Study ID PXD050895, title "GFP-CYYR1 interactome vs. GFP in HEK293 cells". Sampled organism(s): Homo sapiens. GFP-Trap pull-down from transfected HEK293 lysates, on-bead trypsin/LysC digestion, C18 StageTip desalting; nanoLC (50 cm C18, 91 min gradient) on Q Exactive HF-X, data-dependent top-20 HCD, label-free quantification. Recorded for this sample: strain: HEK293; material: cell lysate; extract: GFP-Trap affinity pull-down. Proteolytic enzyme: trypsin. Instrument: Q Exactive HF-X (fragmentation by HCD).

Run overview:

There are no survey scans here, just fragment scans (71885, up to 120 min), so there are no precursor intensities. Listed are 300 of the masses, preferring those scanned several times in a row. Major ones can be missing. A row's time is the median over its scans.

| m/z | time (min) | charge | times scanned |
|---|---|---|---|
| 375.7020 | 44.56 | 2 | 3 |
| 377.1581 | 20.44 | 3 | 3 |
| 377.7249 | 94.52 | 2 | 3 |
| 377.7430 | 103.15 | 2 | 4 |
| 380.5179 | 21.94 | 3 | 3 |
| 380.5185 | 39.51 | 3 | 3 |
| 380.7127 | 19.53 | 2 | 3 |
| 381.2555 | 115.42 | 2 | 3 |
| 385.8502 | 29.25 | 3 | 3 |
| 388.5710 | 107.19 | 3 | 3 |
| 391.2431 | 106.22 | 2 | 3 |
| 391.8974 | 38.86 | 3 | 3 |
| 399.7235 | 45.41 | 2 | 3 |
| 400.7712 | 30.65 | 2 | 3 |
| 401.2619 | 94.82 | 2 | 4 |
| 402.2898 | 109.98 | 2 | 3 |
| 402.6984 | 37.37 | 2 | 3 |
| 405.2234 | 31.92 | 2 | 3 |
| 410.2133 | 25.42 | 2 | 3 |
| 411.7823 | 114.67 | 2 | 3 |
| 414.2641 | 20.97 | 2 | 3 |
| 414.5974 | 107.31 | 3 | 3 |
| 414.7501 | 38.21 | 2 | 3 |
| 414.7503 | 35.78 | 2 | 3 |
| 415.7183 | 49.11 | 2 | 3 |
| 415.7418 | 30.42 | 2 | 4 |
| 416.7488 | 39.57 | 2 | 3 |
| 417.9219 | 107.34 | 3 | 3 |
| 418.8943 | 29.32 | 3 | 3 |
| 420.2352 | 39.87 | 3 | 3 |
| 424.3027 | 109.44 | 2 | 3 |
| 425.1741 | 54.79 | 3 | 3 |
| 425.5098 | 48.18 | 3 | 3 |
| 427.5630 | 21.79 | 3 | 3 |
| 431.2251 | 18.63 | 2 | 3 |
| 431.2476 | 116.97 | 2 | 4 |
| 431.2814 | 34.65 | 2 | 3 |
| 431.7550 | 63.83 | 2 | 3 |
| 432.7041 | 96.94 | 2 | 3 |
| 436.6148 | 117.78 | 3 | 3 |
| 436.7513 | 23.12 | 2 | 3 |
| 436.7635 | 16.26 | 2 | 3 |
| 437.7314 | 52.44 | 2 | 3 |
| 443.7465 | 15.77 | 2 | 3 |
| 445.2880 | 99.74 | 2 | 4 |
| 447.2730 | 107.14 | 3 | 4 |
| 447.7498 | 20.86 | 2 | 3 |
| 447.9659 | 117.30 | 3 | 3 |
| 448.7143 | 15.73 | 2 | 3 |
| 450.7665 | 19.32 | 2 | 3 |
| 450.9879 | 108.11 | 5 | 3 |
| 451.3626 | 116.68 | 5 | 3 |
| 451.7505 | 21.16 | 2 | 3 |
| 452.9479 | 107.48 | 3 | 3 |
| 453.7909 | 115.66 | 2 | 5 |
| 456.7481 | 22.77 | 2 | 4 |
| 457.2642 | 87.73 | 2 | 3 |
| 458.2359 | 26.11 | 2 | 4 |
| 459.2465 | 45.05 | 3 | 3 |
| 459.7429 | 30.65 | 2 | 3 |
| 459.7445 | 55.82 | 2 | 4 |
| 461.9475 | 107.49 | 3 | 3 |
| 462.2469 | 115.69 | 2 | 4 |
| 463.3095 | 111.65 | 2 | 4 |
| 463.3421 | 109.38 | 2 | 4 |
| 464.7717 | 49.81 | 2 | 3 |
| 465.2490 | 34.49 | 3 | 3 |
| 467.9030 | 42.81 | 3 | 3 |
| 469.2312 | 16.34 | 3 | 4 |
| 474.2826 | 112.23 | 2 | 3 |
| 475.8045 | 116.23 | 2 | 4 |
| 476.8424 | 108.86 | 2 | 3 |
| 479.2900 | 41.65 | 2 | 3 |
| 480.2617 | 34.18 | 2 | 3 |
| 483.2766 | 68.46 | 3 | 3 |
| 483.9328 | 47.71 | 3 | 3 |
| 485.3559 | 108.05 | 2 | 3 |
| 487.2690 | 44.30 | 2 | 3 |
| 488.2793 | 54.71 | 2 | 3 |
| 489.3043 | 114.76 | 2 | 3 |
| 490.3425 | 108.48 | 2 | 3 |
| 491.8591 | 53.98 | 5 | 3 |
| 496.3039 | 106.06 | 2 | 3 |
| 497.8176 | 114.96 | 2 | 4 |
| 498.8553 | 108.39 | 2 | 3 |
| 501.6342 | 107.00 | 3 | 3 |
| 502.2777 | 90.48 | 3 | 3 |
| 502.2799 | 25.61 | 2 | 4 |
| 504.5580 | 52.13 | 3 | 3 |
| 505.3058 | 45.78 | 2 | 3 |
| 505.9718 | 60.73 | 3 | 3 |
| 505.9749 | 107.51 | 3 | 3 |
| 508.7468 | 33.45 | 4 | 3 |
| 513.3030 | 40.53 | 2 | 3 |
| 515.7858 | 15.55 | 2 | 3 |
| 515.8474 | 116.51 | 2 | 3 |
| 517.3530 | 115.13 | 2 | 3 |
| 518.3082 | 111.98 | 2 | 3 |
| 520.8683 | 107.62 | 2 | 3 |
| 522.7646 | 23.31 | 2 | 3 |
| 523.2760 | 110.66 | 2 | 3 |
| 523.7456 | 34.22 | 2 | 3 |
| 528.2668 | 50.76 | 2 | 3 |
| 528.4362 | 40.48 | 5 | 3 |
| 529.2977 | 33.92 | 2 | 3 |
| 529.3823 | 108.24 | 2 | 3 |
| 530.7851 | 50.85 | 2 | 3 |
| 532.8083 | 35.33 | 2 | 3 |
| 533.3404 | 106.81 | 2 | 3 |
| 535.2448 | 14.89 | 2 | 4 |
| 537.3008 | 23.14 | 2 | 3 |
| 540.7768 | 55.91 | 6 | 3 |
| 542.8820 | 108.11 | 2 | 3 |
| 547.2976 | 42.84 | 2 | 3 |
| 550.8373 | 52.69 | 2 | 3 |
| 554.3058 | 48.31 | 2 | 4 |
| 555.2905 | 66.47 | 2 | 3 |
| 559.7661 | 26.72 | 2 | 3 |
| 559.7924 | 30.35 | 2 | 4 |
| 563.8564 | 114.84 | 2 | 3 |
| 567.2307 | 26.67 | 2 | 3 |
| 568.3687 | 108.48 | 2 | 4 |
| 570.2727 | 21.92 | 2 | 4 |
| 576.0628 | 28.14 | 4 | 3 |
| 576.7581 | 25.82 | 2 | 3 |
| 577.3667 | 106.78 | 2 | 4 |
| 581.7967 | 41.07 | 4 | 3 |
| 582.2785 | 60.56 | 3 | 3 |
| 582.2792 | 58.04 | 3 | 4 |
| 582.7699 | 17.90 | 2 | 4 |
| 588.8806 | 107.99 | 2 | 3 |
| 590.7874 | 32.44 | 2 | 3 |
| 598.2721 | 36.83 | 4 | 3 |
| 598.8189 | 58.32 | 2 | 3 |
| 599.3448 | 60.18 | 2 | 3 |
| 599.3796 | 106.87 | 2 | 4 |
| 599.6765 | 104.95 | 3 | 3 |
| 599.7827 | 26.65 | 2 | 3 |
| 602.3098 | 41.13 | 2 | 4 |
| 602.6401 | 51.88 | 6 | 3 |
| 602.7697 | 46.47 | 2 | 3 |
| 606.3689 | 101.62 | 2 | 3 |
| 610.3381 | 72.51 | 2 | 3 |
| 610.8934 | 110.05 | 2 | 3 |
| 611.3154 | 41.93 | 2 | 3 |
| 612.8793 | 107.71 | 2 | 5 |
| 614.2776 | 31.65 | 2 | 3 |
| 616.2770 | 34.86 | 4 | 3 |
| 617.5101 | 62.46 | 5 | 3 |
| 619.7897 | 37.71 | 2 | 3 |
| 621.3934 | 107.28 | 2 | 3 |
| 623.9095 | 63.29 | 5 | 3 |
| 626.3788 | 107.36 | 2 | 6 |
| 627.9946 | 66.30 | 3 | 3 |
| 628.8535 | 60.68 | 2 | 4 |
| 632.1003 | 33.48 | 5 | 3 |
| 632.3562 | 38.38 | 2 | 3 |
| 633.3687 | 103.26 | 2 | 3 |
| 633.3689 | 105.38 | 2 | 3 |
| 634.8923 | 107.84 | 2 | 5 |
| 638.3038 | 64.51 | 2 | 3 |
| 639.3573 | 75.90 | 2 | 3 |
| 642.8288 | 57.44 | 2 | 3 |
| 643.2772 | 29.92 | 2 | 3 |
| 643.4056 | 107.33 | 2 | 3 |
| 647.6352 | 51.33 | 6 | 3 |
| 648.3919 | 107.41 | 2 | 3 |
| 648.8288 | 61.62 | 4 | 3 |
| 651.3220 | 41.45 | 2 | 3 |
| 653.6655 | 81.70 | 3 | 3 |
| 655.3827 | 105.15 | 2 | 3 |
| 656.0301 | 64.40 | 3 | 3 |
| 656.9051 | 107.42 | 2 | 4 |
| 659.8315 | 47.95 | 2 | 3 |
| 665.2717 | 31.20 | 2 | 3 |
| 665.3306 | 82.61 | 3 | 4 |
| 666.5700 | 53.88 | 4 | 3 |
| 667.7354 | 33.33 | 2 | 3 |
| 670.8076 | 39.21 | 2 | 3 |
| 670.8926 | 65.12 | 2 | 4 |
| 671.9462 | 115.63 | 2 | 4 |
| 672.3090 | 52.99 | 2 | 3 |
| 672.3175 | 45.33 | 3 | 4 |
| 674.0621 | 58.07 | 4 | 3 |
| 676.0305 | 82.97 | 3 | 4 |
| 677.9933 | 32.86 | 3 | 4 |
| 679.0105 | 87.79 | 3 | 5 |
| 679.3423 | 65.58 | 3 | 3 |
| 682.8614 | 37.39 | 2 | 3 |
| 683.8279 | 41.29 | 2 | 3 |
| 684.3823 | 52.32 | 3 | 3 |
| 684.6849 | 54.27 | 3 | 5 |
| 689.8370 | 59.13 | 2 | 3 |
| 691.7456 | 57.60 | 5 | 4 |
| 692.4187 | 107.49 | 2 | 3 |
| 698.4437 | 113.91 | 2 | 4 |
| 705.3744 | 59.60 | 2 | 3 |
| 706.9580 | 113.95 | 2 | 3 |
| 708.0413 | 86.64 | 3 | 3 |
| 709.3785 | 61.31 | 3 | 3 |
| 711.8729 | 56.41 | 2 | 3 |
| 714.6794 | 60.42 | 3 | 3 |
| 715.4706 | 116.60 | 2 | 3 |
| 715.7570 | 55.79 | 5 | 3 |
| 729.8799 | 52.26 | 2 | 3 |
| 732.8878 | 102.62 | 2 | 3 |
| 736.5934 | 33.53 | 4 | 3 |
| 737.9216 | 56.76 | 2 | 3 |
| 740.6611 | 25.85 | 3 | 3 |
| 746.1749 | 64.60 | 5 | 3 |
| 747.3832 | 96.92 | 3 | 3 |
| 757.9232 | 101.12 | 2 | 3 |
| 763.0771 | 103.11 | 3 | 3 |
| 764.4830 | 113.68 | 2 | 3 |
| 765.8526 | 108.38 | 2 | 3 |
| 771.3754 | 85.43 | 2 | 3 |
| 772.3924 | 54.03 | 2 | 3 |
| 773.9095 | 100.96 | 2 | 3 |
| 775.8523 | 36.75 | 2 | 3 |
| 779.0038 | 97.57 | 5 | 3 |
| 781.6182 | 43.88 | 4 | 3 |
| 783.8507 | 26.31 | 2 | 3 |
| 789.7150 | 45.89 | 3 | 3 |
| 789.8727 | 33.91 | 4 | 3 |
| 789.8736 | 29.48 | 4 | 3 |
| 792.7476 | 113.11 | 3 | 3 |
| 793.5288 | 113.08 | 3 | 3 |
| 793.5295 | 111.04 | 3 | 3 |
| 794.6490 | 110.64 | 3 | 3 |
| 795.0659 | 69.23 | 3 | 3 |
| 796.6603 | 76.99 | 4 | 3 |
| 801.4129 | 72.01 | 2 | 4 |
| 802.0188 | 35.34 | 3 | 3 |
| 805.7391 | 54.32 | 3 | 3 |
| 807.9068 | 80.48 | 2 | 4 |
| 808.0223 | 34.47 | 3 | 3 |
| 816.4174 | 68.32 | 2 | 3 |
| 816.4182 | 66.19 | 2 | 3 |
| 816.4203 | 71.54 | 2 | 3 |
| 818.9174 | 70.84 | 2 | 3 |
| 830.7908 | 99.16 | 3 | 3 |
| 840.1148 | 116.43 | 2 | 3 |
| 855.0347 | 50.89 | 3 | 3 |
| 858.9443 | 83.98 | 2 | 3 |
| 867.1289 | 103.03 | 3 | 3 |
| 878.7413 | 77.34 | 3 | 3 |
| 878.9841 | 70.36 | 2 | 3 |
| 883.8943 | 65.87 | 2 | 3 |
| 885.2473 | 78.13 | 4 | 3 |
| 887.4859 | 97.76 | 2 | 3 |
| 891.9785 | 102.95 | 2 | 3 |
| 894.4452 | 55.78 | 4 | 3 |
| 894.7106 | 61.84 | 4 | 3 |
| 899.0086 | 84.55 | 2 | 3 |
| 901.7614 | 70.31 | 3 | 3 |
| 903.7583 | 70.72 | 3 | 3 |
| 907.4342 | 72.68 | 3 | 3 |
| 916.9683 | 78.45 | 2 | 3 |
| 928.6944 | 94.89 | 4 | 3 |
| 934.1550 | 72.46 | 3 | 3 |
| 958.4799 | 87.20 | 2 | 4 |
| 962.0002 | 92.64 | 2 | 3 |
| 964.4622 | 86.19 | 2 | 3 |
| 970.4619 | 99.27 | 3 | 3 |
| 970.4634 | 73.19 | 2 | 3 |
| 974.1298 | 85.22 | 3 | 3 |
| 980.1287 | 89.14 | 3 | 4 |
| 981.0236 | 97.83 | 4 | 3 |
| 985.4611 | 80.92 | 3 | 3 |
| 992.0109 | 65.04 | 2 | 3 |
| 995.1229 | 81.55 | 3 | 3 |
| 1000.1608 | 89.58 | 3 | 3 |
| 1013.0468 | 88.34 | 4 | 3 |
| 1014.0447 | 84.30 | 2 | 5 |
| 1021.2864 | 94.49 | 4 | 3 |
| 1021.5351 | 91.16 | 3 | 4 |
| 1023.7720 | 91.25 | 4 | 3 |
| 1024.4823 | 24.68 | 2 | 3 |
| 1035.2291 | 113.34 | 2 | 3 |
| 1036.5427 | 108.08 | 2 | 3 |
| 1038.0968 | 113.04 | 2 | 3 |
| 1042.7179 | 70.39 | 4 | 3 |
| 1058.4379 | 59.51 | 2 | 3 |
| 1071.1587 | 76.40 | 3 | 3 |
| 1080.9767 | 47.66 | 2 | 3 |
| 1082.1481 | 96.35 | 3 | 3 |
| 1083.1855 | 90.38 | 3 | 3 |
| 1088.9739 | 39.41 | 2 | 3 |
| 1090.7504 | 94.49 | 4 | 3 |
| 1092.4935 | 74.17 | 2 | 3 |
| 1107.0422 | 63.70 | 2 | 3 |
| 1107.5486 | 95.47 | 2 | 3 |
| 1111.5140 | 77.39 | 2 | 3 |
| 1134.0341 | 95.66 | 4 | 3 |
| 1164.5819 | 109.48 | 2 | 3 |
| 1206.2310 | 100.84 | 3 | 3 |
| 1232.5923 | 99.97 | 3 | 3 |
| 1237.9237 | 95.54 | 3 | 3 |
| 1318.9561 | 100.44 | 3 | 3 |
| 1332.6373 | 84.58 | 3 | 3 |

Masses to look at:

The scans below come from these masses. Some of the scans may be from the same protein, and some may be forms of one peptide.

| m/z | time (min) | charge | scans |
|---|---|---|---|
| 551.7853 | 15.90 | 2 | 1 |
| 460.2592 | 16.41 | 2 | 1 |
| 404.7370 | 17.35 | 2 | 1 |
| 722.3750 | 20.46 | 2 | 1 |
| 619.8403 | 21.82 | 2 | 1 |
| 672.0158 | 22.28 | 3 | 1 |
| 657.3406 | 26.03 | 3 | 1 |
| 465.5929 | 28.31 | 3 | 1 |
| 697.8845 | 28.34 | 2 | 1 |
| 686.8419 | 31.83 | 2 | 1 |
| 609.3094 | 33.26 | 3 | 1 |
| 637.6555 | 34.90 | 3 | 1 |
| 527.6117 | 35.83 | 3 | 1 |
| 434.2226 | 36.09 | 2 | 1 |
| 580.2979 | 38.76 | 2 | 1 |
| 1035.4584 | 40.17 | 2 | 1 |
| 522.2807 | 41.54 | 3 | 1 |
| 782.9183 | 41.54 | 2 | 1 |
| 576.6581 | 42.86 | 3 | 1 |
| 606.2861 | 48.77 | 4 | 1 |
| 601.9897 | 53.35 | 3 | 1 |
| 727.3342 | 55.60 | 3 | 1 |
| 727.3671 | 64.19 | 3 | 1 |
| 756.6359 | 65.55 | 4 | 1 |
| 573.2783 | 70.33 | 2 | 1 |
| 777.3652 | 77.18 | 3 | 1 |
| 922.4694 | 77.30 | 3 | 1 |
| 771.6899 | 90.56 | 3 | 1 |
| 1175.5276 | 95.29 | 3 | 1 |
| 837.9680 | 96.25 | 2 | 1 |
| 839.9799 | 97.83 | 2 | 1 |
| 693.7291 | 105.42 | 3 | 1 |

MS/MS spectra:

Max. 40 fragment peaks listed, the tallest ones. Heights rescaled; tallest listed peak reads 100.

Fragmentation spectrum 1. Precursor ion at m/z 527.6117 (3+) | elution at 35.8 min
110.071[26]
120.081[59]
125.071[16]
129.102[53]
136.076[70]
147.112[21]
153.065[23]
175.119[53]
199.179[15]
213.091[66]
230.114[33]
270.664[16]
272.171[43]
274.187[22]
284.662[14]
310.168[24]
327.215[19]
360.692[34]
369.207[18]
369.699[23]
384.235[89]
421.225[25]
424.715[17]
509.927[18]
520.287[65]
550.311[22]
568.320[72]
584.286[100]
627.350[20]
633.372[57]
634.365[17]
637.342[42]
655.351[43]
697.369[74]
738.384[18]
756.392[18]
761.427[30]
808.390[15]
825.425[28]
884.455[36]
Peak identities:
584.286 → y4+
384.235 → b4+
697.369 → y5+
568.320 → b6+
136.076 → imm. Y
520.287 → y4-CH4SO+
633.372 → y5-CH4SO+
175.119 → y1+
655.351 → b7+
637.342 → b7-H2O+
884.455 → b9+
230.114 → int TQ
761.427 → y6-CH4SO+
825.425 → y6+
421.225 → y3+
369.699 → b8-H2O++
274.187 → y2+
550.311 → b6-H2O+
327.215 → b3+
756.392 → b8+
738.384 → b8-H2O+
284.662 → b6++
Peptide matches:
  RAVGPSSTQLYM(ox)VR	confident, 99%
From: Cytoplasmic FMR1-interacting protein 1 (CYFIP1, Q7L576)

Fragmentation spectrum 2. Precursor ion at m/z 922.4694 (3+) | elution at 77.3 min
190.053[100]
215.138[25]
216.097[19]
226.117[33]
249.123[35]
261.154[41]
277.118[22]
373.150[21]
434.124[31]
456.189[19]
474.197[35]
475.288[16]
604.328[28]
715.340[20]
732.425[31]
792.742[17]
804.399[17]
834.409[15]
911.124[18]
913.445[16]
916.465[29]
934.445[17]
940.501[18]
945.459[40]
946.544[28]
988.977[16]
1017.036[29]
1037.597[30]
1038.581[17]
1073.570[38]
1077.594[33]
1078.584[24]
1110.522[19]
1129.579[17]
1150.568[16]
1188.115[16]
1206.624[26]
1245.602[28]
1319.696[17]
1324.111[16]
Peak identities:
261.154 → y2+
1073.570 → y18++
249.123 → a2+
474.197 → b4-H2O+
1077.594 → y9+
732.425 → y6+
916.465 → prec-H2O+++
1017.036 → y17++
604.328 → y5+
946.544 → y8+
1206.624 → y10+
215.138 → int TI
277.118 → b2+
373.150 → b3-H2O+
715.340 → b6-H2O+
216.097 → int NT
804.399 → b7+
475.288 → y4+
1188.115 → y20++
Peptide matches:
  EFNTQLAQKEQELEMTIKETINK	confident, 99%
From: Golgin subfamily A member 4 (GOLGA4, Q13439)

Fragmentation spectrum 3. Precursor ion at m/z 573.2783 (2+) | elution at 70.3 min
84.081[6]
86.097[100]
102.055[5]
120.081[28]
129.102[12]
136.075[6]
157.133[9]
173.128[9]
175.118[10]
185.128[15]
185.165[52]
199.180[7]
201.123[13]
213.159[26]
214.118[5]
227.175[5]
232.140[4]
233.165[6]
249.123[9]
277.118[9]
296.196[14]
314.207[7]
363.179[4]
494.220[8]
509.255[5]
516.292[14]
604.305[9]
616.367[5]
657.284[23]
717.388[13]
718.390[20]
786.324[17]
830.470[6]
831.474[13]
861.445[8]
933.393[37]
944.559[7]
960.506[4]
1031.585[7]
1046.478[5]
Peak identities:
86.097 → imm. L/I
185.165 → a2+
933.393 → y7+
120.081 → imm. F
213.159 → b2+
657.284 → y5+
786.324 → y6+
175.118 → y1+
277.118 → int FE
249.123 → int FE-CO
494.220 → y4+
136.075 → imm. Y
102.055 → imm. E
1046.478 → y8+
363.179 → y3+
232.140 → y2+
Peptide matches:
  VLFEYMMGR	confident, 99%
From: Golgin subfamily A member 4 (GOLGA4, Q13439)
Likely co-fragmented peptide: LSLLLNDISR (2+, m/z 572.34): b2+ 201.123, b3+ 314.207, y5+ 604.305, y6+ 717.388, y7+ 830.470

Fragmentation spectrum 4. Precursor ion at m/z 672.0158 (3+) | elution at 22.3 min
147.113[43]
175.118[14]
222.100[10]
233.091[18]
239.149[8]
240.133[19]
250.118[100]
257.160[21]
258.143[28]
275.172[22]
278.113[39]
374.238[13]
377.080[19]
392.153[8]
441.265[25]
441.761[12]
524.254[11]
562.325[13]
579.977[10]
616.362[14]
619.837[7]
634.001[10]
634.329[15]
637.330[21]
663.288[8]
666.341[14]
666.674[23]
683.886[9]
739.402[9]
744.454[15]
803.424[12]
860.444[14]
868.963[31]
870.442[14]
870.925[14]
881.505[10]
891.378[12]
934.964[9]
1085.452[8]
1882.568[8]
Peak identities:
250.118 → a2+
147.113 → y1+
278.113 → b2+
868.963 → y14++
258.143 → y2-NH3+
441.265 → y7++
666.674 → prec-NH3+++ 13C
275.172 → y2+
257.160 → y2-H2O+
744.454 → y6+
860.444 → y14-NH3++
666.341 → prec-NH3+++
616.362 → y5+
870.442 → b14++
562.325 → y9++
374.238 → y3+
803.424 → y13-NH3++
891.378 → b7+
881.505 → y7+
634.001 → y15+++
739.402 → y12-NH3++
683.886 → y11++
392.153 → b3+
619.837 → y10++
Peptide matches:
  NYNQQKDIEHKELVQK	confident, 99%
From: Golgin subfamily A member 4 (GOLGA4, Q13439)

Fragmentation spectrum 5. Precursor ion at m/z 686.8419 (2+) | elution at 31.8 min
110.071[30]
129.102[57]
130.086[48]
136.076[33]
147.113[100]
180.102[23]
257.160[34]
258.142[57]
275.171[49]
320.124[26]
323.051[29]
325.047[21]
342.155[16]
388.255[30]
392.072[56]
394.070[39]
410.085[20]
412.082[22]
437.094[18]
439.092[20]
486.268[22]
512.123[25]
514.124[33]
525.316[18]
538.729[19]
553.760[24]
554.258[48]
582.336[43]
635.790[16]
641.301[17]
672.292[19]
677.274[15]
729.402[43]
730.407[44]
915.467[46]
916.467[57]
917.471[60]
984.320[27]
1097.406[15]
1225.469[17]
Peak identities:
147.113 → y1+
129.102 → y1-H2O+
258.142 → y2-NH3+
275.171 → y2+
130.086 → y1-NH3+
257.160 → y2-H2O+
110.071 → imm. H
Peptide matches:
  IM(ox)ELEDHITQK	tentative, 60%
From: Golgin subfamily A member 4 (GOLGA4, Q13439), if the peptide is right

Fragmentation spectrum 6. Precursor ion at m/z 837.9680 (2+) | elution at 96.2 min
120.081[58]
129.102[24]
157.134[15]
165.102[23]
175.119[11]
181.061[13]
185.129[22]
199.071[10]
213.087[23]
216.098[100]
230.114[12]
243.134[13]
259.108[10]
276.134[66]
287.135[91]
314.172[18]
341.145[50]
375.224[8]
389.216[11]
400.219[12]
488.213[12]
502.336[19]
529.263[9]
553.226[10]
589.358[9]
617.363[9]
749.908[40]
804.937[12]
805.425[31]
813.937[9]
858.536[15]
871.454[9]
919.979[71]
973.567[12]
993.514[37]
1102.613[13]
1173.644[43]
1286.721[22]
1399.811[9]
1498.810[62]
Peak identities:
276.134 → b2+
120.081 → imm. F
1173.644 → y10+
129.102 → y1-H2O+
1286.721 → y11+
389.216 → b3+
259.108 → b2-NH3+
589.358 → y5+
1399.811 → y12+
375.224 → y3+
Peptide matches:
  FQILNDEIITILDK	fairly confident, 90%
From: Cytoplasmic FMR1-interacting protein 1 (CYFIP1, Q7L576)
Likely co-fragmented peptide: SQALEFPDQPDIAEDLKDLITR (3+, m/z 838.76): y1+ 175.119, b2+ 216.098, b3+ 287.135, b4+ 400.219, y4+ 502.336, b5+ 529.263, y5+ 617.363, y7+ 858.536, y8+ 973.567, y9+ 1102.613, y13+ 1498.810

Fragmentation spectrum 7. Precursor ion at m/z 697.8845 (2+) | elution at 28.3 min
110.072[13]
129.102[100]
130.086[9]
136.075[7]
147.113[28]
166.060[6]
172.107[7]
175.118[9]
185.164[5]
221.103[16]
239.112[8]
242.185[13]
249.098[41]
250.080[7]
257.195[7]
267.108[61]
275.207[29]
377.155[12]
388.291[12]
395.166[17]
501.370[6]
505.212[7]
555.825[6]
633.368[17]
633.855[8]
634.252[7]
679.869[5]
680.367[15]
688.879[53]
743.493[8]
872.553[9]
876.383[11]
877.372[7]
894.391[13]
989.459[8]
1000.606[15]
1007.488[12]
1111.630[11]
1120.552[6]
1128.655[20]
Peak identities:
129.102 → y1-H2O+
267.108 → b2+
688.879 → prec-H2O++
249.098 → b2-H2O+
275.207 → y2+
147.113 → y1+
1128.655 → y9+
633.368 → y10++
395.166 → b3+
1000.606 → y8+
110.072 → imm. H
242.185 → int LK
894.391 → b7+
377.155 → b3-H2O+
1007.488 → b8+
388.291 → y3+
1111.630 → y9-NH3+
876.383 → b7-H2O+
872.553 → y7+
130.086 → y1-NH3+
239.112 → a2+
989.459 → b8-H2O+
743.493 → y6+
877.372 → b7-NH3+
257.195 → y2-H2O+
634.252 → b5-H2O+
505.212 → b4-H2O+
501.370 → y4+
1120.552 → b9+
555.825 → y9-H2O++
Peptide matches:
  EHQQELEILKK	confident, 99%
From: Golgin subfamily A member 4 (GOLGA4, Q13439)

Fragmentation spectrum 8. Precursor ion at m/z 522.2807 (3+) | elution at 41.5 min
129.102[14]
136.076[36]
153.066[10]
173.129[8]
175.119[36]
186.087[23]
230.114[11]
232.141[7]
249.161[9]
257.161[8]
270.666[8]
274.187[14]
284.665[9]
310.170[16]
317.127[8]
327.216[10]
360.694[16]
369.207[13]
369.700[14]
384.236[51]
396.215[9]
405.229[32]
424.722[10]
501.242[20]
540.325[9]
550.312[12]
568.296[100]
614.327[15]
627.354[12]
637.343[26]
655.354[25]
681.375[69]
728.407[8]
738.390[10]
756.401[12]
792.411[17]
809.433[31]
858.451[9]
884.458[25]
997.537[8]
Relative to scan 1, this peptide measures about 15.99 Da lighter. The peaks in common include that scan's b3+, b4+, b6++, b7+, b8+, b9+, y1+ and y2+. Shifted by that mass: scan 1's y3+ to 405.229, y4+ to 568.296, y5+ to 681.375, y6+ to 809.433.
Peak identities:
568.296 → y4+
681.375 → y5+
384.236 → b4+
175.119 → y1+
136.076 → imm. Y
405.229 → y3+
809.433 → y6+
637.343 → b7-H2O+
884.458 → b9+
655.354 → b7+
792.411 → y6-NH3+
369.700 → b8-H2O++
274.187 → y2+
756.401 → b8+
550.312 → b6-H2O+
627.354 → a7+
230.114 → int TQ
738.390 → b8-H2O+
327.216 → b3+
284.665 → b6++
257.161 → y2-NH3+
728.407 → a8+
997.537 → b10+
232.141 → b5-H2O++
Peptide matches:
  RAVGPSSTQLYMVR	confident, 99%
From: Cytoplasmic FMR1-interacting protein 1 (CYFIP1, Q7L576)

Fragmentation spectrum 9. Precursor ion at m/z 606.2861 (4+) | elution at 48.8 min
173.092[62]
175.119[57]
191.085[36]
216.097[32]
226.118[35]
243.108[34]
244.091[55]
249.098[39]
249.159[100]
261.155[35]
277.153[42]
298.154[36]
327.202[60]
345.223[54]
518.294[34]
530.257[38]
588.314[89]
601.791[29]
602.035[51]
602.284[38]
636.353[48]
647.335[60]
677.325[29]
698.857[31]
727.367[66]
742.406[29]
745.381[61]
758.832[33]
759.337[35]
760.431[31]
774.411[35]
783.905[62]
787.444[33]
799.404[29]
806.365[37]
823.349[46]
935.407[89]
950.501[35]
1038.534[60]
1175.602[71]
Peak identities:
727.367 → y12++
783.905 → y13++
647.335 → y5+
602.035 → prec-NH3++++
823.349 → b14-NH3++
249.098 → b2-NH3+
602.284 → prec-NH3++++ 13C
261.155 → y2+
759.337 → b19+++
518.294 → y4+
758.832 → b13-NH3++
760.431 → y6+
698.857 → y11++
742.406 → y6-H2O+
601.791 → prec-H2O++++
Peptide matches:
  QHEDQSMIGHLQEELEEKNK	fairly confident, 90%
From: Golgin subfamily A member 4 (GOLGA4, Q13439)

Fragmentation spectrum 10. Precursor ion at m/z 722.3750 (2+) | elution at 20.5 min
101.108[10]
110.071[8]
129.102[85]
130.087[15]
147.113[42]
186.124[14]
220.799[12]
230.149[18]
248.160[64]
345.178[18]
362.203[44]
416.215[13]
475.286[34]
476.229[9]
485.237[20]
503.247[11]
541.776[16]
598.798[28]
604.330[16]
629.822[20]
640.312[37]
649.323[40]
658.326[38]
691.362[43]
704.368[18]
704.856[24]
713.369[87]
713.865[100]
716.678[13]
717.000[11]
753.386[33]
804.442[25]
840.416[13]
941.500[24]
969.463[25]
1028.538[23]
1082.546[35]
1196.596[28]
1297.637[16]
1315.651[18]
Peak identities:
713.865 → prec-NH3++
713.369 → prec-H2O++
129.102 → y1-H2O+
248.160 → y2+
362.203 → y3+
691.362 → y6+
147.113 → y1+
649.323 → b12++
658.326 → y12++
640.312 → b6+
1082.546 → b10+
475.286 → y4+
753.386 → b7+
1196.596 → b11+
598.798 → b11++
804.442 → y7+
969.463 → b9+
941.500 → y8+
1028.538 → y9+
485.237 → b9++
629.822 → y11++
230.149 → y2-H2O+
1315.651 → y12+
345.178 → y3-NH3+
604.330 → y5+
1297.637 → b12+
541.776 → b10++
130.087 → y1-NH3+
186.124 → b2+
416.215 → b4+
840.416 → b8+
503.247 → b5+
101.108 → a1+
476.229 → b9-H2O++
110.071 → imm. H
Peptide matches:
  KGTESHLSELNTK	confident, 99%
From: Golgin subfamily A member 4 (GOLGA4, Q13439)

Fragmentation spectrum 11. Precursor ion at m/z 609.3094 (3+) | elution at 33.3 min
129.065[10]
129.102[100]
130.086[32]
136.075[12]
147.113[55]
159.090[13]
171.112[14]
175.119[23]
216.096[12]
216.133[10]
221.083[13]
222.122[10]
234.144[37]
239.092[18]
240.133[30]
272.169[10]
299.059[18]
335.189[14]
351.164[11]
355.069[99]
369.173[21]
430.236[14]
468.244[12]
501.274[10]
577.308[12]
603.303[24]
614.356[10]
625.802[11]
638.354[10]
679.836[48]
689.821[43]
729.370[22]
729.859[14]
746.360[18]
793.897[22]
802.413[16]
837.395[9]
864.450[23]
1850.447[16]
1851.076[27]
Peak identities:
129.102 → y1-H2O+
147.113 → y1+
679.836 → y11++
689.821 → b11++
234.144 → y2+
130.086 → y1-NH3+
240.133 → b2+
603.303 → prec-H2O+++
729.370 → y12++
793.897 → y13++
369.173 → b3+
746.360 → b12++
335.189 → y3+
468.244 → b4+
577.308 → y5+
351.164 → b3-H2O+
222.122 → b2-H2O+
216.133 → y2-H2O+
837.395 → y7+
Peptide matches:
  (pyro)-QKEVHRVEMEELTSK	confident, 99%
From: Golgin subfamily A member 4 (GOLGA4, Q13439)

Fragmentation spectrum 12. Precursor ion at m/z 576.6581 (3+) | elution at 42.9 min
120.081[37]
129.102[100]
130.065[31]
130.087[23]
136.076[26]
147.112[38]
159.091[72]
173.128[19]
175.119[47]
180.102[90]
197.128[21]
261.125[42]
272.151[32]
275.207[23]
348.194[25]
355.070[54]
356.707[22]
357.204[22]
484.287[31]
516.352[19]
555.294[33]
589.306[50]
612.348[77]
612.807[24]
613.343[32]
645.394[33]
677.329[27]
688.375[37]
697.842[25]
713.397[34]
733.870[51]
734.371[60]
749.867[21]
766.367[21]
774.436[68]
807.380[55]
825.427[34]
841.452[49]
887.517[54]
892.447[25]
Peak identities:
129.102 → y1-H2O+
612.348 → b5+
774.436 → y6+
887.517 → y7+
841.452 → b7+
147.112 → y1+
120.081 → b2-NH3++
713.397 → b6+
645.394 → y5+
484.287 → b4+
348.194 → b6-H2O++
275.207 → y2+
130.087 → y1-NH3+
357.204 → b6++
516.352 → y4+
Peptide matches:
  VRDLQTQLEELQKK	confident, 99%
From: Golgin subfamily A member 4 (GOLGA4, Q13439)

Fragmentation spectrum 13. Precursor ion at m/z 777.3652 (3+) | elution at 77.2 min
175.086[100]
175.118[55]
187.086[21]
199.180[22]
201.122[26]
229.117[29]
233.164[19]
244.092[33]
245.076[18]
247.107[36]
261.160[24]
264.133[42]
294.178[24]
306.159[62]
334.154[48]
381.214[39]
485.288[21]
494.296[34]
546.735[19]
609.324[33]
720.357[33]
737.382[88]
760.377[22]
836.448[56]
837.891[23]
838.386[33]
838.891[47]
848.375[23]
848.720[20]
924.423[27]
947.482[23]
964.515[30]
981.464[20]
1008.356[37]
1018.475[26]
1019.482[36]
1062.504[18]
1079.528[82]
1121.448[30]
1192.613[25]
Peak identities:
737.382 → y6+
1079.528 → y9+
836.448 → y7+
264.133 → a2+
381.214 → y3+
1008.356 → b8-NH3+
494.296 → y4+
609.324 → y5+
720.357 → y6-NH3+
244.092 → int DQ
1121.448 → b9-NH3+
964.515 → y8+
229.117 → int LD
201.122 → int LS
1192.613 → y10+
294.178 → y2+
947.482 → y8-NH3+
760.377 → y13-H2O++
245.076 → int DE
1062.504 → y9-NH3+
Peptide matches:
  QYDEEKCELLDQVQDLSFK	confident, 99%
From: Golgin subfamily A member 4 (GOLGA4, Q13439)

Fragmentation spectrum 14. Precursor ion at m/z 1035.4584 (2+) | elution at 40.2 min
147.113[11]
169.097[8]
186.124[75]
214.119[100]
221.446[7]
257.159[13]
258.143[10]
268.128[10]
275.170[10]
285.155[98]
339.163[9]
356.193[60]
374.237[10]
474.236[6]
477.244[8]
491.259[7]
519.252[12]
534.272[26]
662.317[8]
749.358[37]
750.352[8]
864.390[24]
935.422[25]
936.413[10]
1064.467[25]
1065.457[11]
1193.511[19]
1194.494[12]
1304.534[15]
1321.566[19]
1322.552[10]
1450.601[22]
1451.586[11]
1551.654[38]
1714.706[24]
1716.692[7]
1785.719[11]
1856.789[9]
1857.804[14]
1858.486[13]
Peak identities:
214.119 → b2+
285.155 → b3+
186.124 → a2+
356.193 → b4+
1551.654 → y14+
749.358 → b7+
534.272 → y5+
935.422 → y9+
1064.467 → y10+
864.390 → y8+
1714.706 → y15+
1450.601 → y13+
1193.511 → y11+
1321.566 → b12+
1304.534 → b12-NH3+
1857.804 → y17+ 13C
257.159 → a3+
519.252 → b5+
147.113 → y1+
275.170 → y2+
374.237 → y3+
258.143 → y2-NH3+
268.128 → b3-NH3+
1856.789 → y17+
339.163 → b4-NH3+
477.244 → y4+
662.317 → y6+
491.259 → a5+
Peptide matches:
  NVAAYTEQEEADSQGCVQK	confident, 99%
From: Golgin subfamily A member 4 (GOLGA4, Q13439)

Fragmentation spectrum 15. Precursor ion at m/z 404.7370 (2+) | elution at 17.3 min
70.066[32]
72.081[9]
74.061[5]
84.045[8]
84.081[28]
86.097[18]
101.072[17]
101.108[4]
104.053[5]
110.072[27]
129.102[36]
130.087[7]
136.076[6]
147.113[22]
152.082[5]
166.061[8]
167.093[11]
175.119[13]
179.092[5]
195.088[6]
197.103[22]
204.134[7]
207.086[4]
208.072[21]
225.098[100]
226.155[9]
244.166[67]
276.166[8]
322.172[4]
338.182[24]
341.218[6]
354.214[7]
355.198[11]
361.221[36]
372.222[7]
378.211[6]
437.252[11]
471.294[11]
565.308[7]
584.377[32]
Peak identities:
225.098 → b2+
244.166 → y2+
129.102 → y1-H2O+
361.221 → y6++
70.066 → imm. P
584.377 → y5+
84.081 → imm. K-NH3
110.072 → imm. H
338.182 → b3+
197.103 → a2+
147.113 → y1+
86.097 → imm. L/I
101.072 → imm. Q
355.198 → y3-NH3+
437.252 → b4+
471.294 → y4+
226.155 → y2-H2O+
72.081 → imm. V
84.045 → imm. Q-NH3
130.087 → y1-NH3+
354.214 → y3-H2O+
565.308 → b5+
372.222 → y3+
341.218 → int LVQ
101.108 → imm. K
207.086 → b2-H2O+
Peptide matches:
  SHLVQPK	confident, 99%
From: Golgin subfamily A member 4 (GOLGA4, Q13439)

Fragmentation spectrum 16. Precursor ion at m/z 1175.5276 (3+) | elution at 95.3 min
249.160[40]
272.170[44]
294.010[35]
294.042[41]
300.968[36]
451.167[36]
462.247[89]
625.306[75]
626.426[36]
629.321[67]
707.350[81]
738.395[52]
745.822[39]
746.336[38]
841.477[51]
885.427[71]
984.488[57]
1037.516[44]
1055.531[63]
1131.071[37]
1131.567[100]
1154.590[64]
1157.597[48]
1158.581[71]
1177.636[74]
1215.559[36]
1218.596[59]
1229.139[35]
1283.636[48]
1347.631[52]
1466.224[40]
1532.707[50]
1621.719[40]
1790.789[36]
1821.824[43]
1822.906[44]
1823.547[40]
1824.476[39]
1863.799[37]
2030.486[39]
Peak identities:
462.247 → y3+
625.306 → y4+
885.427 → y6+
1154.590 → y9-CH4SO+
1055.531 → y8+
1218.596 → y9+
984.488 → y7+
1347.631 → y10+
738.395 → y5+
1532.707 → y12+
1283.636 → y10-CH4SO+
1037.516 → y8-H2O+
249.160 → a2+
1621.719 → b14+
745.822 → b13++
1863.799 → b16+
1790.789 → y14+
Peptide matches:
  YIEQATVHSSMNEMLEEGQEYAVM(ox)LYTWR	fairly confident, 90%
From: Cytoplasmic FMR1-interacting protein 1 (CYFIP1, Q7L576)

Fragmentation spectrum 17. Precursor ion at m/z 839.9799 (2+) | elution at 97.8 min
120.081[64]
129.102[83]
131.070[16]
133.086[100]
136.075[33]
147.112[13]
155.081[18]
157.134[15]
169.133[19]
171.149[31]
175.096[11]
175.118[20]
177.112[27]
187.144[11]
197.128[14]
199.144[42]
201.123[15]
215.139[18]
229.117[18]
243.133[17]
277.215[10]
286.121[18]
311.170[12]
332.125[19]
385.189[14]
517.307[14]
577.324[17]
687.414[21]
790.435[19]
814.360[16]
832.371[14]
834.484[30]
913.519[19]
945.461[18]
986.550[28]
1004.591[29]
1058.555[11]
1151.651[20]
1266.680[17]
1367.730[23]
Peak identities:
120.081 → imm. F
199.144 → b2+
171.149 → a2+
834.484 → y8+
1004.591 → y10+
1367.730 → y13+
687.414 → y7+
1151.651 → y11+
175.118 → y1+
790.435 → y15++
1266.680 → y12+
517.307 → y5+
Peptide matches:
  VVITDFGLFGISGVVR	confident, 99%
From: Kinase suppressor of Ras 1 (KSR1, Q8IVT5)

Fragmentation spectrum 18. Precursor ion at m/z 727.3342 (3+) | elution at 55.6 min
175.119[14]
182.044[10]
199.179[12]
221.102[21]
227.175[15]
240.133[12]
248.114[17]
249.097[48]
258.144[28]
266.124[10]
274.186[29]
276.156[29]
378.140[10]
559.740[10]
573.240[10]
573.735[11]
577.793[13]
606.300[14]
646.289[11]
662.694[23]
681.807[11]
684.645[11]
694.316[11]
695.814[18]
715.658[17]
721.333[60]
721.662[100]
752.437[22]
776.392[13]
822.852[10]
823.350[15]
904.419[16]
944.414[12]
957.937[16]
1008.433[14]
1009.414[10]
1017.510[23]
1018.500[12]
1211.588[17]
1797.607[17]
Compared with scan 9, this peptide measures about 242.13 Da lighter. Shifted by that mass, divided by the ion's charge: that scan's y4+ to 276.156 (y2+ here), y11++ to 577.793 (y9++ here), y12++ to 606.300 (y10++ here).
Peak identities:
721.662 → prec-NH3+++
721.333 → prec-H2O+++
249.097 → b2-NH3+
276.156 → y2+
258.144 → y2-H2O+
1017.510 → y8+
248.114 → b2-H2O+
1211.588 → y10+
957.937 → y16++
904.419 → y7+
823.350 → b14-NH3++
1008.433 → b9-H2O+
606.300 → y10++
577.793 → y9++
944.414 → b16-NH3++
694.316 → b12-NH3++
573.735 → b10-NH3++
684.645 → y17+++
1009.414 → b9-NH3+
378.140 → b3-NH3+
266.124 → b2+
573.240 → b10-H2O++
822.852 → b14-H2O++
Peptide matches:
  QHEDQSMIGHLQEELEEK	fairly confident, 90%
From: Golgin subfamily A member 4 (GOLGA4, Q13439)

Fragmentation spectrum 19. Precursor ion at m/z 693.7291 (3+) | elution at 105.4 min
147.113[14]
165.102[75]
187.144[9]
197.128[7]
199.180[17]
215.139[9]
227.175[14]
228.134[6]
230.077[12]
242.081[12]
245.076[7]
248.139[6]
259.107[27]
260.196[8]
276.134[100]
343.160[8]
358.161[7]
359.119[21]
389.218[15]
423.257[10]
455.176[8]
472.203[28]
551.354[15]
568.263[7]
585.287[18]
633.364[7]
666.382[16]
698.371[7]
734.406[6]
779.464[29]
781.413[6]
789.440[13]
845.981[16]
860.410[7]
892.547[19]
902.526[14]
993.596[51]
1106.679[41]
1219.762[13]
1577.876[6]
Relative to scan 6, the neutral mass is about 404.24 Da heavier. The peaks in common include scan 6's b2+ and b3+. Moved by the same mass: scan 6's y3+ to 779.464 (y6+ here), y5+ to 993.596 (y8+ here), y10+ to 1577.876 (y13+ here).
Peak identities:
276.134 → b2+
993.596 → y8+
1106.679 → y9+
779.464 → y6+
472.203 → int LNDE
259.107 → b2-NH3+
359.119 → int NDE
892.547 → y7+
199.180 → int IL-CO
666.382 → y5+
845.981 → y14++
551.354 → y4+
389.218 → b3+
147.113 → y1+
902.526 → y15++
227.175 → int IL
789.440 → y13++
1219.762 → y10+
230.077 → int ND
423.257 → y3+
187.144 → int IT-CO
215.139 → int IT
343.160 → int LND
260.196 → y2+
860.410 → b7+
358.161 → int DEI
245.076 → int DE
197.128 → int IT-H2O
228.134 → int LN
248.139 → a2+
1577.876 → y13+
Peptide matches:
  FQILNDEIITILDKYLK	confident, 99%
From: Cytoplasmic FMR1-interacting protein 1 (CYFIP1, Q7L576)

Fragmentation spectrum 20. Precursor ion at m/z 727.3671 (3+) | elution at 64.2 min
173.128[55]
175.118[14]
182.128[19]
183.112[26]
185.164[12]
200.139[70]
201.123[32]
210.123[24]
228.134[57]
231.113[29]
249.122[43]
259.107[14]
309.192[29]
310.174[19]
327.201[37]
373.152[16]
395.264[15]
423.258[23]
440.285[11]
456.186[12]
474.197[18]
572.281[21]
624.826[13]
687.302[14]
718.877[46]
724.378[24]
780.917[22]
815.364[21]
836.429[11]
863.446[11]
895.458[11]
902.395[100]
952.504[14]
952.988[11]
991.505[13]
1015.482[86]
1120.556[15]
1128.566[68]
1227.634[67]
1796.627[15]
Compared with scan 2, this peptide measures about 585.31 Da lighter. Shifted by that mass, divided by the ion's charge: scan 2's y17++ to 724.378 (y12++ here), y18++ to 780.917 (y13++ here), y20++ to 895.458 (y15++ here).
Peak identities:
249.122 → a2+
724.378 → y12++
780.917 → y13++
474.197 → b4-H2O+
373.152 → b3-H2O+
1120.556 → y9+
259.107 → b2-H2O+
952.504 → y16++
624.826 → y10++
991.505 → y8+
895.458 → y15++
863.446 → y7+
836.429 → y14-NH3++
Peptide matches:
  EFNTQLAQKEQELEMTIK	fairly confident, 90%
From: Golgin subfamily A member 4 (GOLGA4, Q13439)
Likely co-fragmented peptide: QVVILSQDSFYR (2+, m/z 727.88): y1+ 175.118, b2+ 228.134, b3+ 327.201, b4+ 440.285, y4+ 572.281, y6+ 815.364, y7+ 902.395, y8+ 1015.482, y9+ 1128.566, y10+ 1227.634

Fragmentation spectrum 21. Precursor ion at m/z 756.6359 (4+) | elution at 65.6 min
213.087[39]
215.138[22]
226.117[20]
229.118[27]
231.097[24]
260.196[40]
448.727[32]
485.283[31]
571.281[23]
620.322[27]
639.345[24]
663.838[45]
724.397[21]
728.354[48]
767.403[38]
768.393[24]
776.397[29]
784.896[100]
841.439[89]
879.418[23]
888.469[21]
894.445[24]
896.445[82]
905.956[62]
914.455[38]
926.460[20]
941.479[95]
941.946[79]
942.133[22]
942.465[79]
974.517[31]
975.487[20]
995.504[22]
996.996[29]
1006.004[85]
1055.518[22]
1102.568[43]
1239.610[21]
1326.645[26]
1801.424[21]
Peak identities:
784.896 → b14++
941.479 → y16++
841.439 → y14++
1006.004 → y17++
896.445 → b8-H2O+
905.956 → y15++
728.354 → y12++
663.838 → y11++
1102.568 → y9+
260.196 → y2+
213.087 → b2-H2O+
767.403 → b7-H2O+
914.455 → b8+
448.727 → b8-H2O++
974.517 → y8+
776.397 → b14-NH3++
996.996 → y17-H2O++
229.118 → int EV
620.322 → y10++
1326.645 → y11+
231.097 → b2+
768.393 → b7-NH3+
639.345 → b6-H2O+
1055.518 → y18++
215.138 → int TI
995.504 → b9-H2O+
1239.610 → y10+
Peptide matches:
  ETINKAQEVEAELLESHQEETNQLLK	fairly confident, 90%
From: Golgin subfamily A member 4 (GOLGA4, Q13439)

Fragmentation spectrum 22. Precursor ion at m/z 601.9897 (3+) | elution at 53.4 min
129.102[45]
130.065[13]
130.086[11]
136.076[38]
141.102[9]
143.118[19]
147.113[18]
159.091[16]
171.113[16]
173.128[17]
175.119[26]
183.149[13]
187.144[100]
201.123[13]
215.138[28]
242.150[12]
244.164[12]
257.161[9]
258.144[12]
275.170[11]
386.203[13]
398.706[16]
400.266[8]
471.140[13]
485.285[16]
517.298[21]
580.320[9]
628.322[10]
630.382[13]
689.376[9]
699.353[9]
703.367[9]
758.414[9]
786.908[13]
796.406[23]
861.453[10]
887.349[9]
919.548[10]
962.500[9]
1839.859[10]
Peak identities:
187.144 → a2+
129.102 → y1-H2O+
215.138 → b2+
517.298 → y4+
147.113 → y1+
630.382 → y5+
786.908 → y13-NH3++
386.203 → y3-H2O+
258.144 → y2-NH3+
275.170 → y2+
130.086 → y1-NH3+
861.453 → y7+
257.161 → y2-H2O+
962.500 → y8+
Peptide matches:
  TLQEKELTCQILEQK	confident, 99%
From: Golgin subfamily A member 4 (GOLGA4, Q13439)

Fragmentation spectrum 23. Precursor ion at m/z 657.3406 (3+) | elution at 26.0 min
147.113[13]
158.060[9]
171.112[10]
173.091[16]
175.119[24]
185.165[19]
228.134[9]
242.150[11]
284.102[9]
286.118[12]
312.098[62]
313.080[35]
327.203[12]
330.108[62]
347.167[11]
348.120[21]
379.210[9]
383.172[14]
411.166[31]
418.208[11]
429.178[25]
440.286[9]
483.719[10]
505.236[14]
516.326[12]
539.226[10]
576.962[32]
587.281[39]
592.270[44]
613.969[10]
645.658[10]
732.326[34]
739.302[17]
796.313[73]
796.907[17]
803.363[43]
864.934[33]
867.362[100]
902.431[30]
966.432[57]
Peak identities:
864.934 → y14++
576.962 → y14+++
147.113 → y1+
516.326 → y4+
242.150 → b2+
379.210 → b3+
Peptide matches:
  LQHFQELGEEKDNRVK	fairly confident, 90%
From: Golgin subfamily A member 4 (GOLGA4, Q13439)

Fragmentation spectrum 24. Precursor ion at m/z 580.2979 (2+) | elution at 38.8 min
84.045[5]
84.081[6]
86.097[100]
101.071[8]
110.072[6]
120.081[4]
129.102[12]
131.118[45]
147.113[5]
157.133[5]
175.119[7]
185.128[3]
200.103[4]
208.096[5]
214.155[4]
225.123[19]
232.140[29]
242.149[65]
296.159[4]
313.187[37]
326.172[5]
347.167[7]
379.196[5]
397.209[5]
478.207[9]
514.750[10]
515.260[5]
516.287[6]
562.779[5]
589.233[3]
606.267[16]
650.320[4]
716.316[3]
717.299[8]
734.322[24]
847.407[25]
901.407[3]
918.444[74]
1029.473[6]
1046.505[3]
Peak identities:
86.097 → imm. L/I
918.444 → y8+
242.149 → b2+
313.187 → b3+
232.140 → y2+
847.407 → y7+
734.322 → y6+
225.123 → b2-NH3+
606.267 → y5+
514.750 → y9-H2O++
478.207 → y4+
101.071 → imm. Q
717.299 → y6-NH3+
347.167 → y3+
175.119 → y1+
1029.473 → y9-NH3+
157.133 → int AL-CO
84.045 → imm. Q-NH3
200.103 → int QA
214.155 → a2+
296.159 → b3-NH3+
716.316 → y6-H2O+
589.233 → y5-NH3+
185.128 → int AL
1046.505 → y9+
Peptide matches:
  LQALQQMDGR	confident, 99%
From: Golgin subfamily A member 4 (GOLGA4, Q13439)

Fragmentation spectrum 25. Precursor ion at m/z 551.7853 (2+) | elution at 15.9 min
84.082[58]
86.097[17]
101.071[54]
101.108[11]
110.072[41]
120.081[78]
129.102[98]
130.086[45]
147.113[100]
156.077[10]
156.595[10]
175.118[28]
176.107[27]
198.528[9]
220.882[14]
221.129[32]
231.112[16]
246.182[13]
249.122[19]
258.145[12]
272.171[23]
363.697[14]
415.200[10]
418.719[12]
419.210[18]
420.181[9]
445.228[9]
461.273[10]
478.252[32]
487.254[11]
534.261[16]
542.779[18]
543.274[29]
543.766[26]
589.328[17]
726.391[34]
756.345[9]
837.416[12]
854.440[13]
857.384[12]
Peak identities:
147.113 → y1+
129.102 → y1-H2O+
120.081 → imm. F
84.082 → imm. K-NH3
101.071 → imm. Q
130.086 → y1-NH3+
110.072 → imm. H
726.391 → y6+
221.129 → a2+
478.252 → y8++
543.274 → prec-NH3++
249.122 → b2+
419.210 → y7-NH3++
542.779 → prec-H2O++
589.328 → y5+
231.112 → b2-H2O+
363.697 → y6++
246.182 → y2+
854.440 → y7+
837.416 → y7-NH3+
857.384 → b7+
418.719 → y7-H2O++
101.108 → imm. K
461.273 → y4+
756.345 → b6+
Peptide matches:
  FTQHQNTVK	confident, 99%
From: Golgin subfamily A member 4 (GOLGA4, Q13439)

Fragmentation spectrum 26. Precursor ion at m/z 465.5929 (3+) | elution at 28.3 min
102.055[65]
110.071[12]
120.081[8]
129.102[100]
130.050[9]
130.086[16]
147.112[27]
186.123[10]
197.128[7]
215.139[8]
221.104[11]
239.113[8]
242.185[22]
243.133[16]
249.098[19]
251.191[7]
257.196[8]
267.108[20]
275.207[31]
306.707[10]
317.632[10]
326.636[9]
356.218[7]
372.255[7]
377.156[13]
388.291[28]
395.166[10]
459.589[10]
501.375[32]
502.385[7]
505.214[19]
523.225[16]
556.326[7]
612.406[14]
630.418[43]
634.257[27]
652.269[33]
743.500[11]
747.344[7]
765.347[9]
Same neutral mass as scan 7, at another charge and at about the same time. The peaks in common include that scan's b2+, b3+, y1+, y2+, y3+, y4+ and y6+.
Peak identities:
129.102 → y1-H2O+
102.055 → a1+
630.418 → y5+
652.269 → b5+
501.375 → y4+
275.207 → y2+
388.291 → y3+
147.112 → y1+
634.257 → b5-H2O+
242.185 → int LK
267.108 → b2+
249.098 → b2-H2O+
505.214 → b4-H2O+
523.225 → b4+
243.133 → int EL
130.086 → y1-NH3+
612.406 → y5-H2O+
377.156 → b3-H2O+
110.071 → imm. H
743.500 → y6+
459.589 → prec-H2O+++
317.632 → b5-H2O++
395.166 → b3+
306.707 → y5-H2O++
326.636 → b5++
765.347 → b6+
215.139 → int EL-CO
239.113 → a2+
257.196 → y2-H2O+
251.191 → y4++
356.218 → int LEI
372.255 → y6++
747.344 → b6-H2O+
Peptide matches:
  EHQQELEILKK	confident, 99%
From: Golgin subfamily A member 4 (GOLGA4, Q13439)

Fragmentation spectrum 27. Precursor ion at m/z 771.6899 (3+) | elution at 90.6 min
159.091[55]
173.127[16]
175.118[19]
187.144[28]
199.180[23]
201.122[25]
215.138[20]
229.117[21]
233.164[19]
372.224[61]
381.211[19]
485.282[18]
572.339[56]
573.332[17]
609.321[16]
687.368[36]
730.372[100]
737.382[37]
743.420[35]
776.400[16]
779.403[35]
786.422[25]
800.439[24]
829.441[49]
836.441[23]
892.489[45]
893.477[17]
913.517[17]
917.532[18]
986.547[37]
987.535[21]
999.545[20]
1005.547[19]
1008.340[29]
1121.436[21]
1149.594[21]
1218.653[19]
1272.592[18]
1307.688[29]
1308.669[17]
Against scan 13, this peptide measures about 17.03 Da lighter. The peaks in common include that scan's y3+, y5+, y6+ and y7+.
Peak identities:
737.382 → y6+
1008.340 → b8+
836.441 → y7+
1121.436 → b9+
381.211 → y3+
609.321 → y5+
Peptide matches:
  (pyro)-QYDEEKCELLDQVQDLSFK	fairly confident, 90%
From: Golgin subfamily A member 4 (GOLGA4, Q13439)
Likely co-fragmented peptide: DIHTLAQLISAYSLVDPEKAK (3+, m/z 771.42): b2+ 229.117, y5+ 572.339, y6+ 687.368, b7+ 779.403, b8+ 892.489, y9+ 986.547

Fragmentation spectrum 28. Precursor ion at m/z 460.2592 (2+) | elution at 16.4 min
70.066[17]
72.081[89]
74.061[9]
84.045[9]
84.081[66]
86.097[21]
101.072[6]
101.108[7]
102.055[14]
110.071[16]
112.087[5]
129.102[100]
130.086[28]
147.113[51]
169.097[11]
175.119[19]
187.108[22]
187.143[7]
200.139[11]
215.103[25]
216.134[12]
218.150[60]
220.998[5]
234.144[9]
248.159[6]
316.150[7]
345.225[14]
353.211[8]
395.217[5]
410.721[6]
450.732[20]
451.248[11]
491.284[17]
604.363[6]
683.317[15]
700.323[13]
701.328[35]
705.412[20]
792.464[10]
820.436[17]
Peak identities:
129.102 → y1-H2O+
72.081 → imm. V
84.081 → imm. K-NH3
147.113 → y1+
130.086 → y1-NH3+
215.103 → b2+
187.108 → a2+
86.097 → imm. L/I
705.412 → y6+
491.284 → y4+
820.436 → y7+
102.055 → imm. E
451.248 → prec-H2O++
74.061 → imm. T
84.045 → imm. E-H2O
353.211 → y6++
101.108 → imm. K
316.150 → b3+
604.363 → y5+
410.721 → y7++
Peptide matches:
  VDTLSKEK	confident, 99%
From: Golgin subfamily A member 4 (GOLGA4, Q13439)

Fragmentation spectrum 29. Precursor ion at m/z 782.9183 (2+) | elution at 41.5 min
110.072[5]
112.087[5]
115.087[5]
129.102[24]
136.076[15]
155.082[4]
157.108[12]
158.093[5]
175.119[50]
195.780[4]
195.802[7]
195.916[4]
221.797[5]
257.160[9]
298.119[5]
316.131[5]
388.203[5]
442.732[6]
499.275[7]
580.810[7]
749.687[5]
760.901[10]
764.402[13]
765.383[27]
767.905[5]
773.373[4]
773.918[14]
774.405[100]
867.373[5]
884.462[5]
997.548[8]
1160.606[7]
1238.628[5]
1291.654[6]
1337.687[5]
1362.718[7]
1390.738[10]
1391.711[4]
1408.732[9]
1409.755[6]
Same neutral mass as scan 8, at another charge and at about the same time. The peaks in common include scan 8's b9+, b10+ and y1+.
Peak identities:
774.405 → prec-NH3++
175.119 → y1+
136.076 → imm. Y
773.918 → prec-H2O++
157.108 → y1-H2O+
1390.738 → b13+
1408.732 → y13+
257.160 → y2-NH3+
997.548 → b10+
499.275 → b10++
1362.718 → a13+
1160.606 → b11+
580.810 → b11++
442.732 → b9++
1291.654 → b12+
388.203 → y3-NH3+
1337.687 → y12+
884.462 → b9+
112.087 → imm. R-NH3
1238.628 → y11+
158.093 → y1-NH3+
155.082 → int GP
1391.711 → y13-NH3+
Peptide matches:
  RAVGPSSTQLYMVR	confident, 99%
From: Cytoplasmic FMR1-interacting protein 1 (CYFIP1, Q7L576)

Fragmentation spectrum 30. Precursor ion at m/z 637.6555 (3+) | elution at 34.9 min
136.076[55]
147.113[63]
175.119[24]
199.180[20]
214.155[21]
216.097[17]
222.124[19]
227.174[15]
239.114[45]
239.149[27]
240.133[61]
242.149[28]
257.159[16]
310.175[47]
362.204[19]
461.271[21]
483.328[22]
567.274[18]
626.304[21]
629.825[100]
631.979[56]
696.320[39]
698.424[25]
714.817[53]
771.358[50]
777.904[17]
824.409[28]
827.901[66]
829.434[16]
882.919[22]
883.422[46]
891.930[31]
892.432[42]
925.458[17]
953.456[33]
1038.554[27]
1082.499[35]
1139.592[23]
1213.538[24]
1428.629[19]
Peak identities:
827.901 → y13++
147.113 → y1+
240.133 → b2-NH3+
631.979 → prec-NH3+++
136.076 → imm. Y
714.817 → y11++
771.358 → y12++
310.175 → y2+
883.422 → y14-NH3++
892.432 → y14++ 13C
696.320 → y5+
1082.499 → y8+
953.456 → y7+
891.930 → y14++
242.149 → int QL
824.409 → y6+
239.149 → b2-H2O+
698.424 → b6+
1213.538 → y9+
882.919 → b14++
483.328 → b4+
214.155 → int QL-CO
199.180 → int LL-CO
1428.629 → y11+
567.274 → y4+
216.097 → int SQ
257.159 → b2+
227.174 → int LL
Peptide matches:
  KQLLSQMEEKEEQYK	confident, 99%
From: Golgin subfamily A member 4 (GOLGA4, Q13439)

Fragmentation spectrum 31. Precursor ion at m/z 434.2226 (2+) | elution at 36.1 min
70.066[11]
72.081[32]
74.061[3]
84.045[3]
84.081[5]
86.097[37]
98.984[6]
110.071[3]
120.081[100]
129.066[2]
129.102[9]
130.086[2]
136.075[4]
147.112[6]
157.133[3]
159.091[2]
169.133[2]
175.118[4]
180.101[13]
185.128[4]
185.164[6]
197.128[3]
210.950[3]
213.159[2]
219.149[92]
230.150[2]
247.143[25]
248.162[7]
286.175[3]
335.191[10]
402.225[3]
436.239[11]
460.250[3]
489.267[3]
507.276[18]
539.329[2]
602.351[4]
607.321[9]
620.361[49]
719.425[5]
Peak identities:
120.081 → imm. F
86.097 → imm. L/I
70.066 → imm. P
607.321 → y5+
175.118 → y1+
74.061 → imm. T
460.250 → y4+
402.225 → prec-CH4SO++
197.128 → b2-CH4SO+
Peptide matches:
  LM(ox)FTSPR	confident, 98%
From: Golgin subfamily A member 4 (GOLGA4, Q13439)
Likely co-fragmented peptide: FVIATSTK (2+, m/z 433.75): y1+ 147.112, b2+ 247.143, y2+ 248.162, y3+ 335.191, y4+ 436.239, y5+ 507.276, y6+ 620.361, y7+ 719.425

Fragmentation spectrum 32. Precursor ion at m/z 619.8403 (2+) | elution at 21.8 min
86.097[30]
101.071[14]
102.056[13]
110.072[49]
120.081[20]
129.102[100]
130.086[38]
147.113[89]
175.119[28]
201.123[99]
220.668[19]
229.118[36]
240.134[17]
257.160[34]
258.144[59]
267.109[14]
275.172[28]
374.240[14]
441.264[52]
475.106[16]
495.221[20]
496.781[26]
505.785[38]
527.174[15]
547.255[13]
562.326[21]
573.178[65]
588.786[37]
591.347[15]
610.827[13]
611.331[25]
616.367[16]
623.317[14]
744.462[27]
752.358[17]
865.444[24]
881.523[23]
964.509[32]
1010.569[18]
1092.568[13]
Against scan 4, the neutral mass is about 775.36 Da lighter. Shared peaks include scan 4's y1+, y2+, y3+, y5+, y6+, y7+, y7++ and y9++.
Peak identities:
129.102 → y1-H2O+
201.123 → a2+
147.113 → y1+
258.144 → y2-NH3+
441.264 → y7++
110.072 → imm. H
505.785 → y8++
130.086 → y1-NH3+
229.118 → b2+
257.160 → y2-H2O+
964.509 → b8+
86.097 → imm. L/I
275.172 → y2+
744.462 → y6+
496.781 → y8-H2O++
611.331 → prec-NH3++
865.444 → b7+
881.523 → y7+
562.326 → y9++
495.221 → b4+
1010.569 → y8+
752.358 → b6+
616.367 → y5+
623.317 → b5+
374.240 → y3+
101.071 → imm. Q
267.109 → int EH
1092.568 → b9+
102.056 → imm. E
Peptide matches:
  DIEHKELVQK	confident, 99%
From: Golgin subfamily A member 4 (GOLGA4, Q13439)

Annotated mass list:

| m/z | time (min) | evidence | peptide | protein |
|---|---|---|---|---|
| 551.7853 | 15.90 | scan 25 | FTQHQNTVK | GOLGA4 |
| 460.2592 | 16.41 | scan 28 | VDTLSKEK | GOLGA4 |
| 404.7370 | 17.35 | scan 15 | SHLVQPK | GOLGA4 |
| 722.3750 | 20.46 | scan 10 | KGTESHLSELNTK | GOLGA4 |
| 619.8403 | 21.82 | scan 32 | DIEHKELVQK | GOLGA4 |
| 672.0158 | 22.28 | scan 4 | NYNQQKDIEHKELVQK | GOLGA4 |
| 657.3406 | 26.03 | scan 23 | LQHFQELGEEKDNRVK | GOLGA4 |
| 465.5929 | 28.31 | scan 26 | EHQQELEILKK | GOLGA4 |
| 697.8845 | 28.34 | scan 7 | EHQQELEILKK | GOLGA4 |
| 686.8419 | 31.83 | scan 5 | IM(ox)ELEDHITQK (uncertain) | GOLGA4, if the peptide is right |
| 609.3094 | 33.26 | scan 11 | (pyro)-QKEVHRVEMEELTSK | GOLGA4 |
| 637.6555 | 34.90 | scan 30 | KQLLSQMEEKEEQYK | GOLGA4 |
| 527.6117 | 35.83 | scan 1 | RAVGPSSTQLYM(ox)VR | CYFIP1 |
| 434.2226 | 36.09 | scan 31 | LM(ox)FTSPR | GOLGA4 |
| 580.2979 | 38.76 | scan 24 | LQALQQMDGR | GOLGA4 |
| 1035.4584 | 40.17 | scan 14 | NVAAYTEQEEADSQGCVQK | GOLGA4 |
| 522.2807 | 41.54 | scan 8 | RAVGPSSTQLYMVR | CYFIP1 |
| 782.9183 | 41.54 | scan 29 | RAVGPSSTQLYMVR | CYFIP1 |
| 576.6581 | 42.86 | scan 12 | VRDLQTQLEELQKK | GOLGA4 |
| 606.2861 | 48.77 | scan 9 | QHEDQSMIGHLQEELEEKNK | GOLGA4 |
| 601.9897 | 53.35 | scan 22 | TLQEKELTCQILEQK | GOLGA4 |
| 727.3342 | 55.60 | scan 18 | QHEDQSMIGHLQEELEEK | GOLGA4 |
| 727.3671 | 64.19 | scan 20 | EFNTQLAQKEQELEMTIK | GOLGA4 |
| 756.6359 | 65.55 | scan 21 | ETINKAQEVEAELLESHQEETNQLLK | GOLGA4 |
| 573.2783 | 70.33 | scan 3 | VLFEYMMGR | GOLGA4 |
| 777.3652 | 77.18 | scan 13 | QYDEEKCELLDQVQDLSFK | GOLGA4 |
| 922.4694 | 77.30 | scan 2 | EFNTQLAQKEQELEMTIKETINK | GOLGA4 |
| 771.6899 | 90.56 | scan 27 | (pyro)-QYDEEKCELLDQVQDLSFK | GOLGA4 |
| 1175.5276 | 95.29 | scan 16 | YIEQATVHSSMNEMLEEGQEYAVM(ox)LYTWR | CYFIP1 |
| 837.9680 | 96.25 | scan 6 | FQILNDEIITILDK | CYFIP1 |
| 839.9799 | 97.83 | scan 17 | VVITDFGLFGISGVVR | KSR1 |
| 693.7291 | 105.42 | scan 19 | FQILNDEIITILDKYLK | CYFIP1 |

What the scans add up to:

- Scans 1, 6, 8, 16, 19 and 29: 4 peptides of Cytoplasmic FMR1-interacting protein 1 (CYFIP1, Q7L576). These scans cover residues 59-87, 550-563 and 1211-1227 of its 1253 residues.
- Scans 2, 3, 4, 7, 9, 10, 11, 12, 13, 14, 15, 18, 20, 21, 22, 23, 24, 25, 26, 27, 28, 30, 31 and 32: 22 peptides of Golgin subfamily A member 4 (GOLGA4, Q13439). These scans cover residues 1402-1428, 1453-1461, 1550-1581, 1653-1680, 1714-1732, 1787-1806, 1841-1855, 1866-1880, 1884-1893, 1910-1916, 1959-1969, 2000-2043, 2074-2087, 2181-2189 and 2220-2226 of its 2230 residues. Scan 5 may belong here too.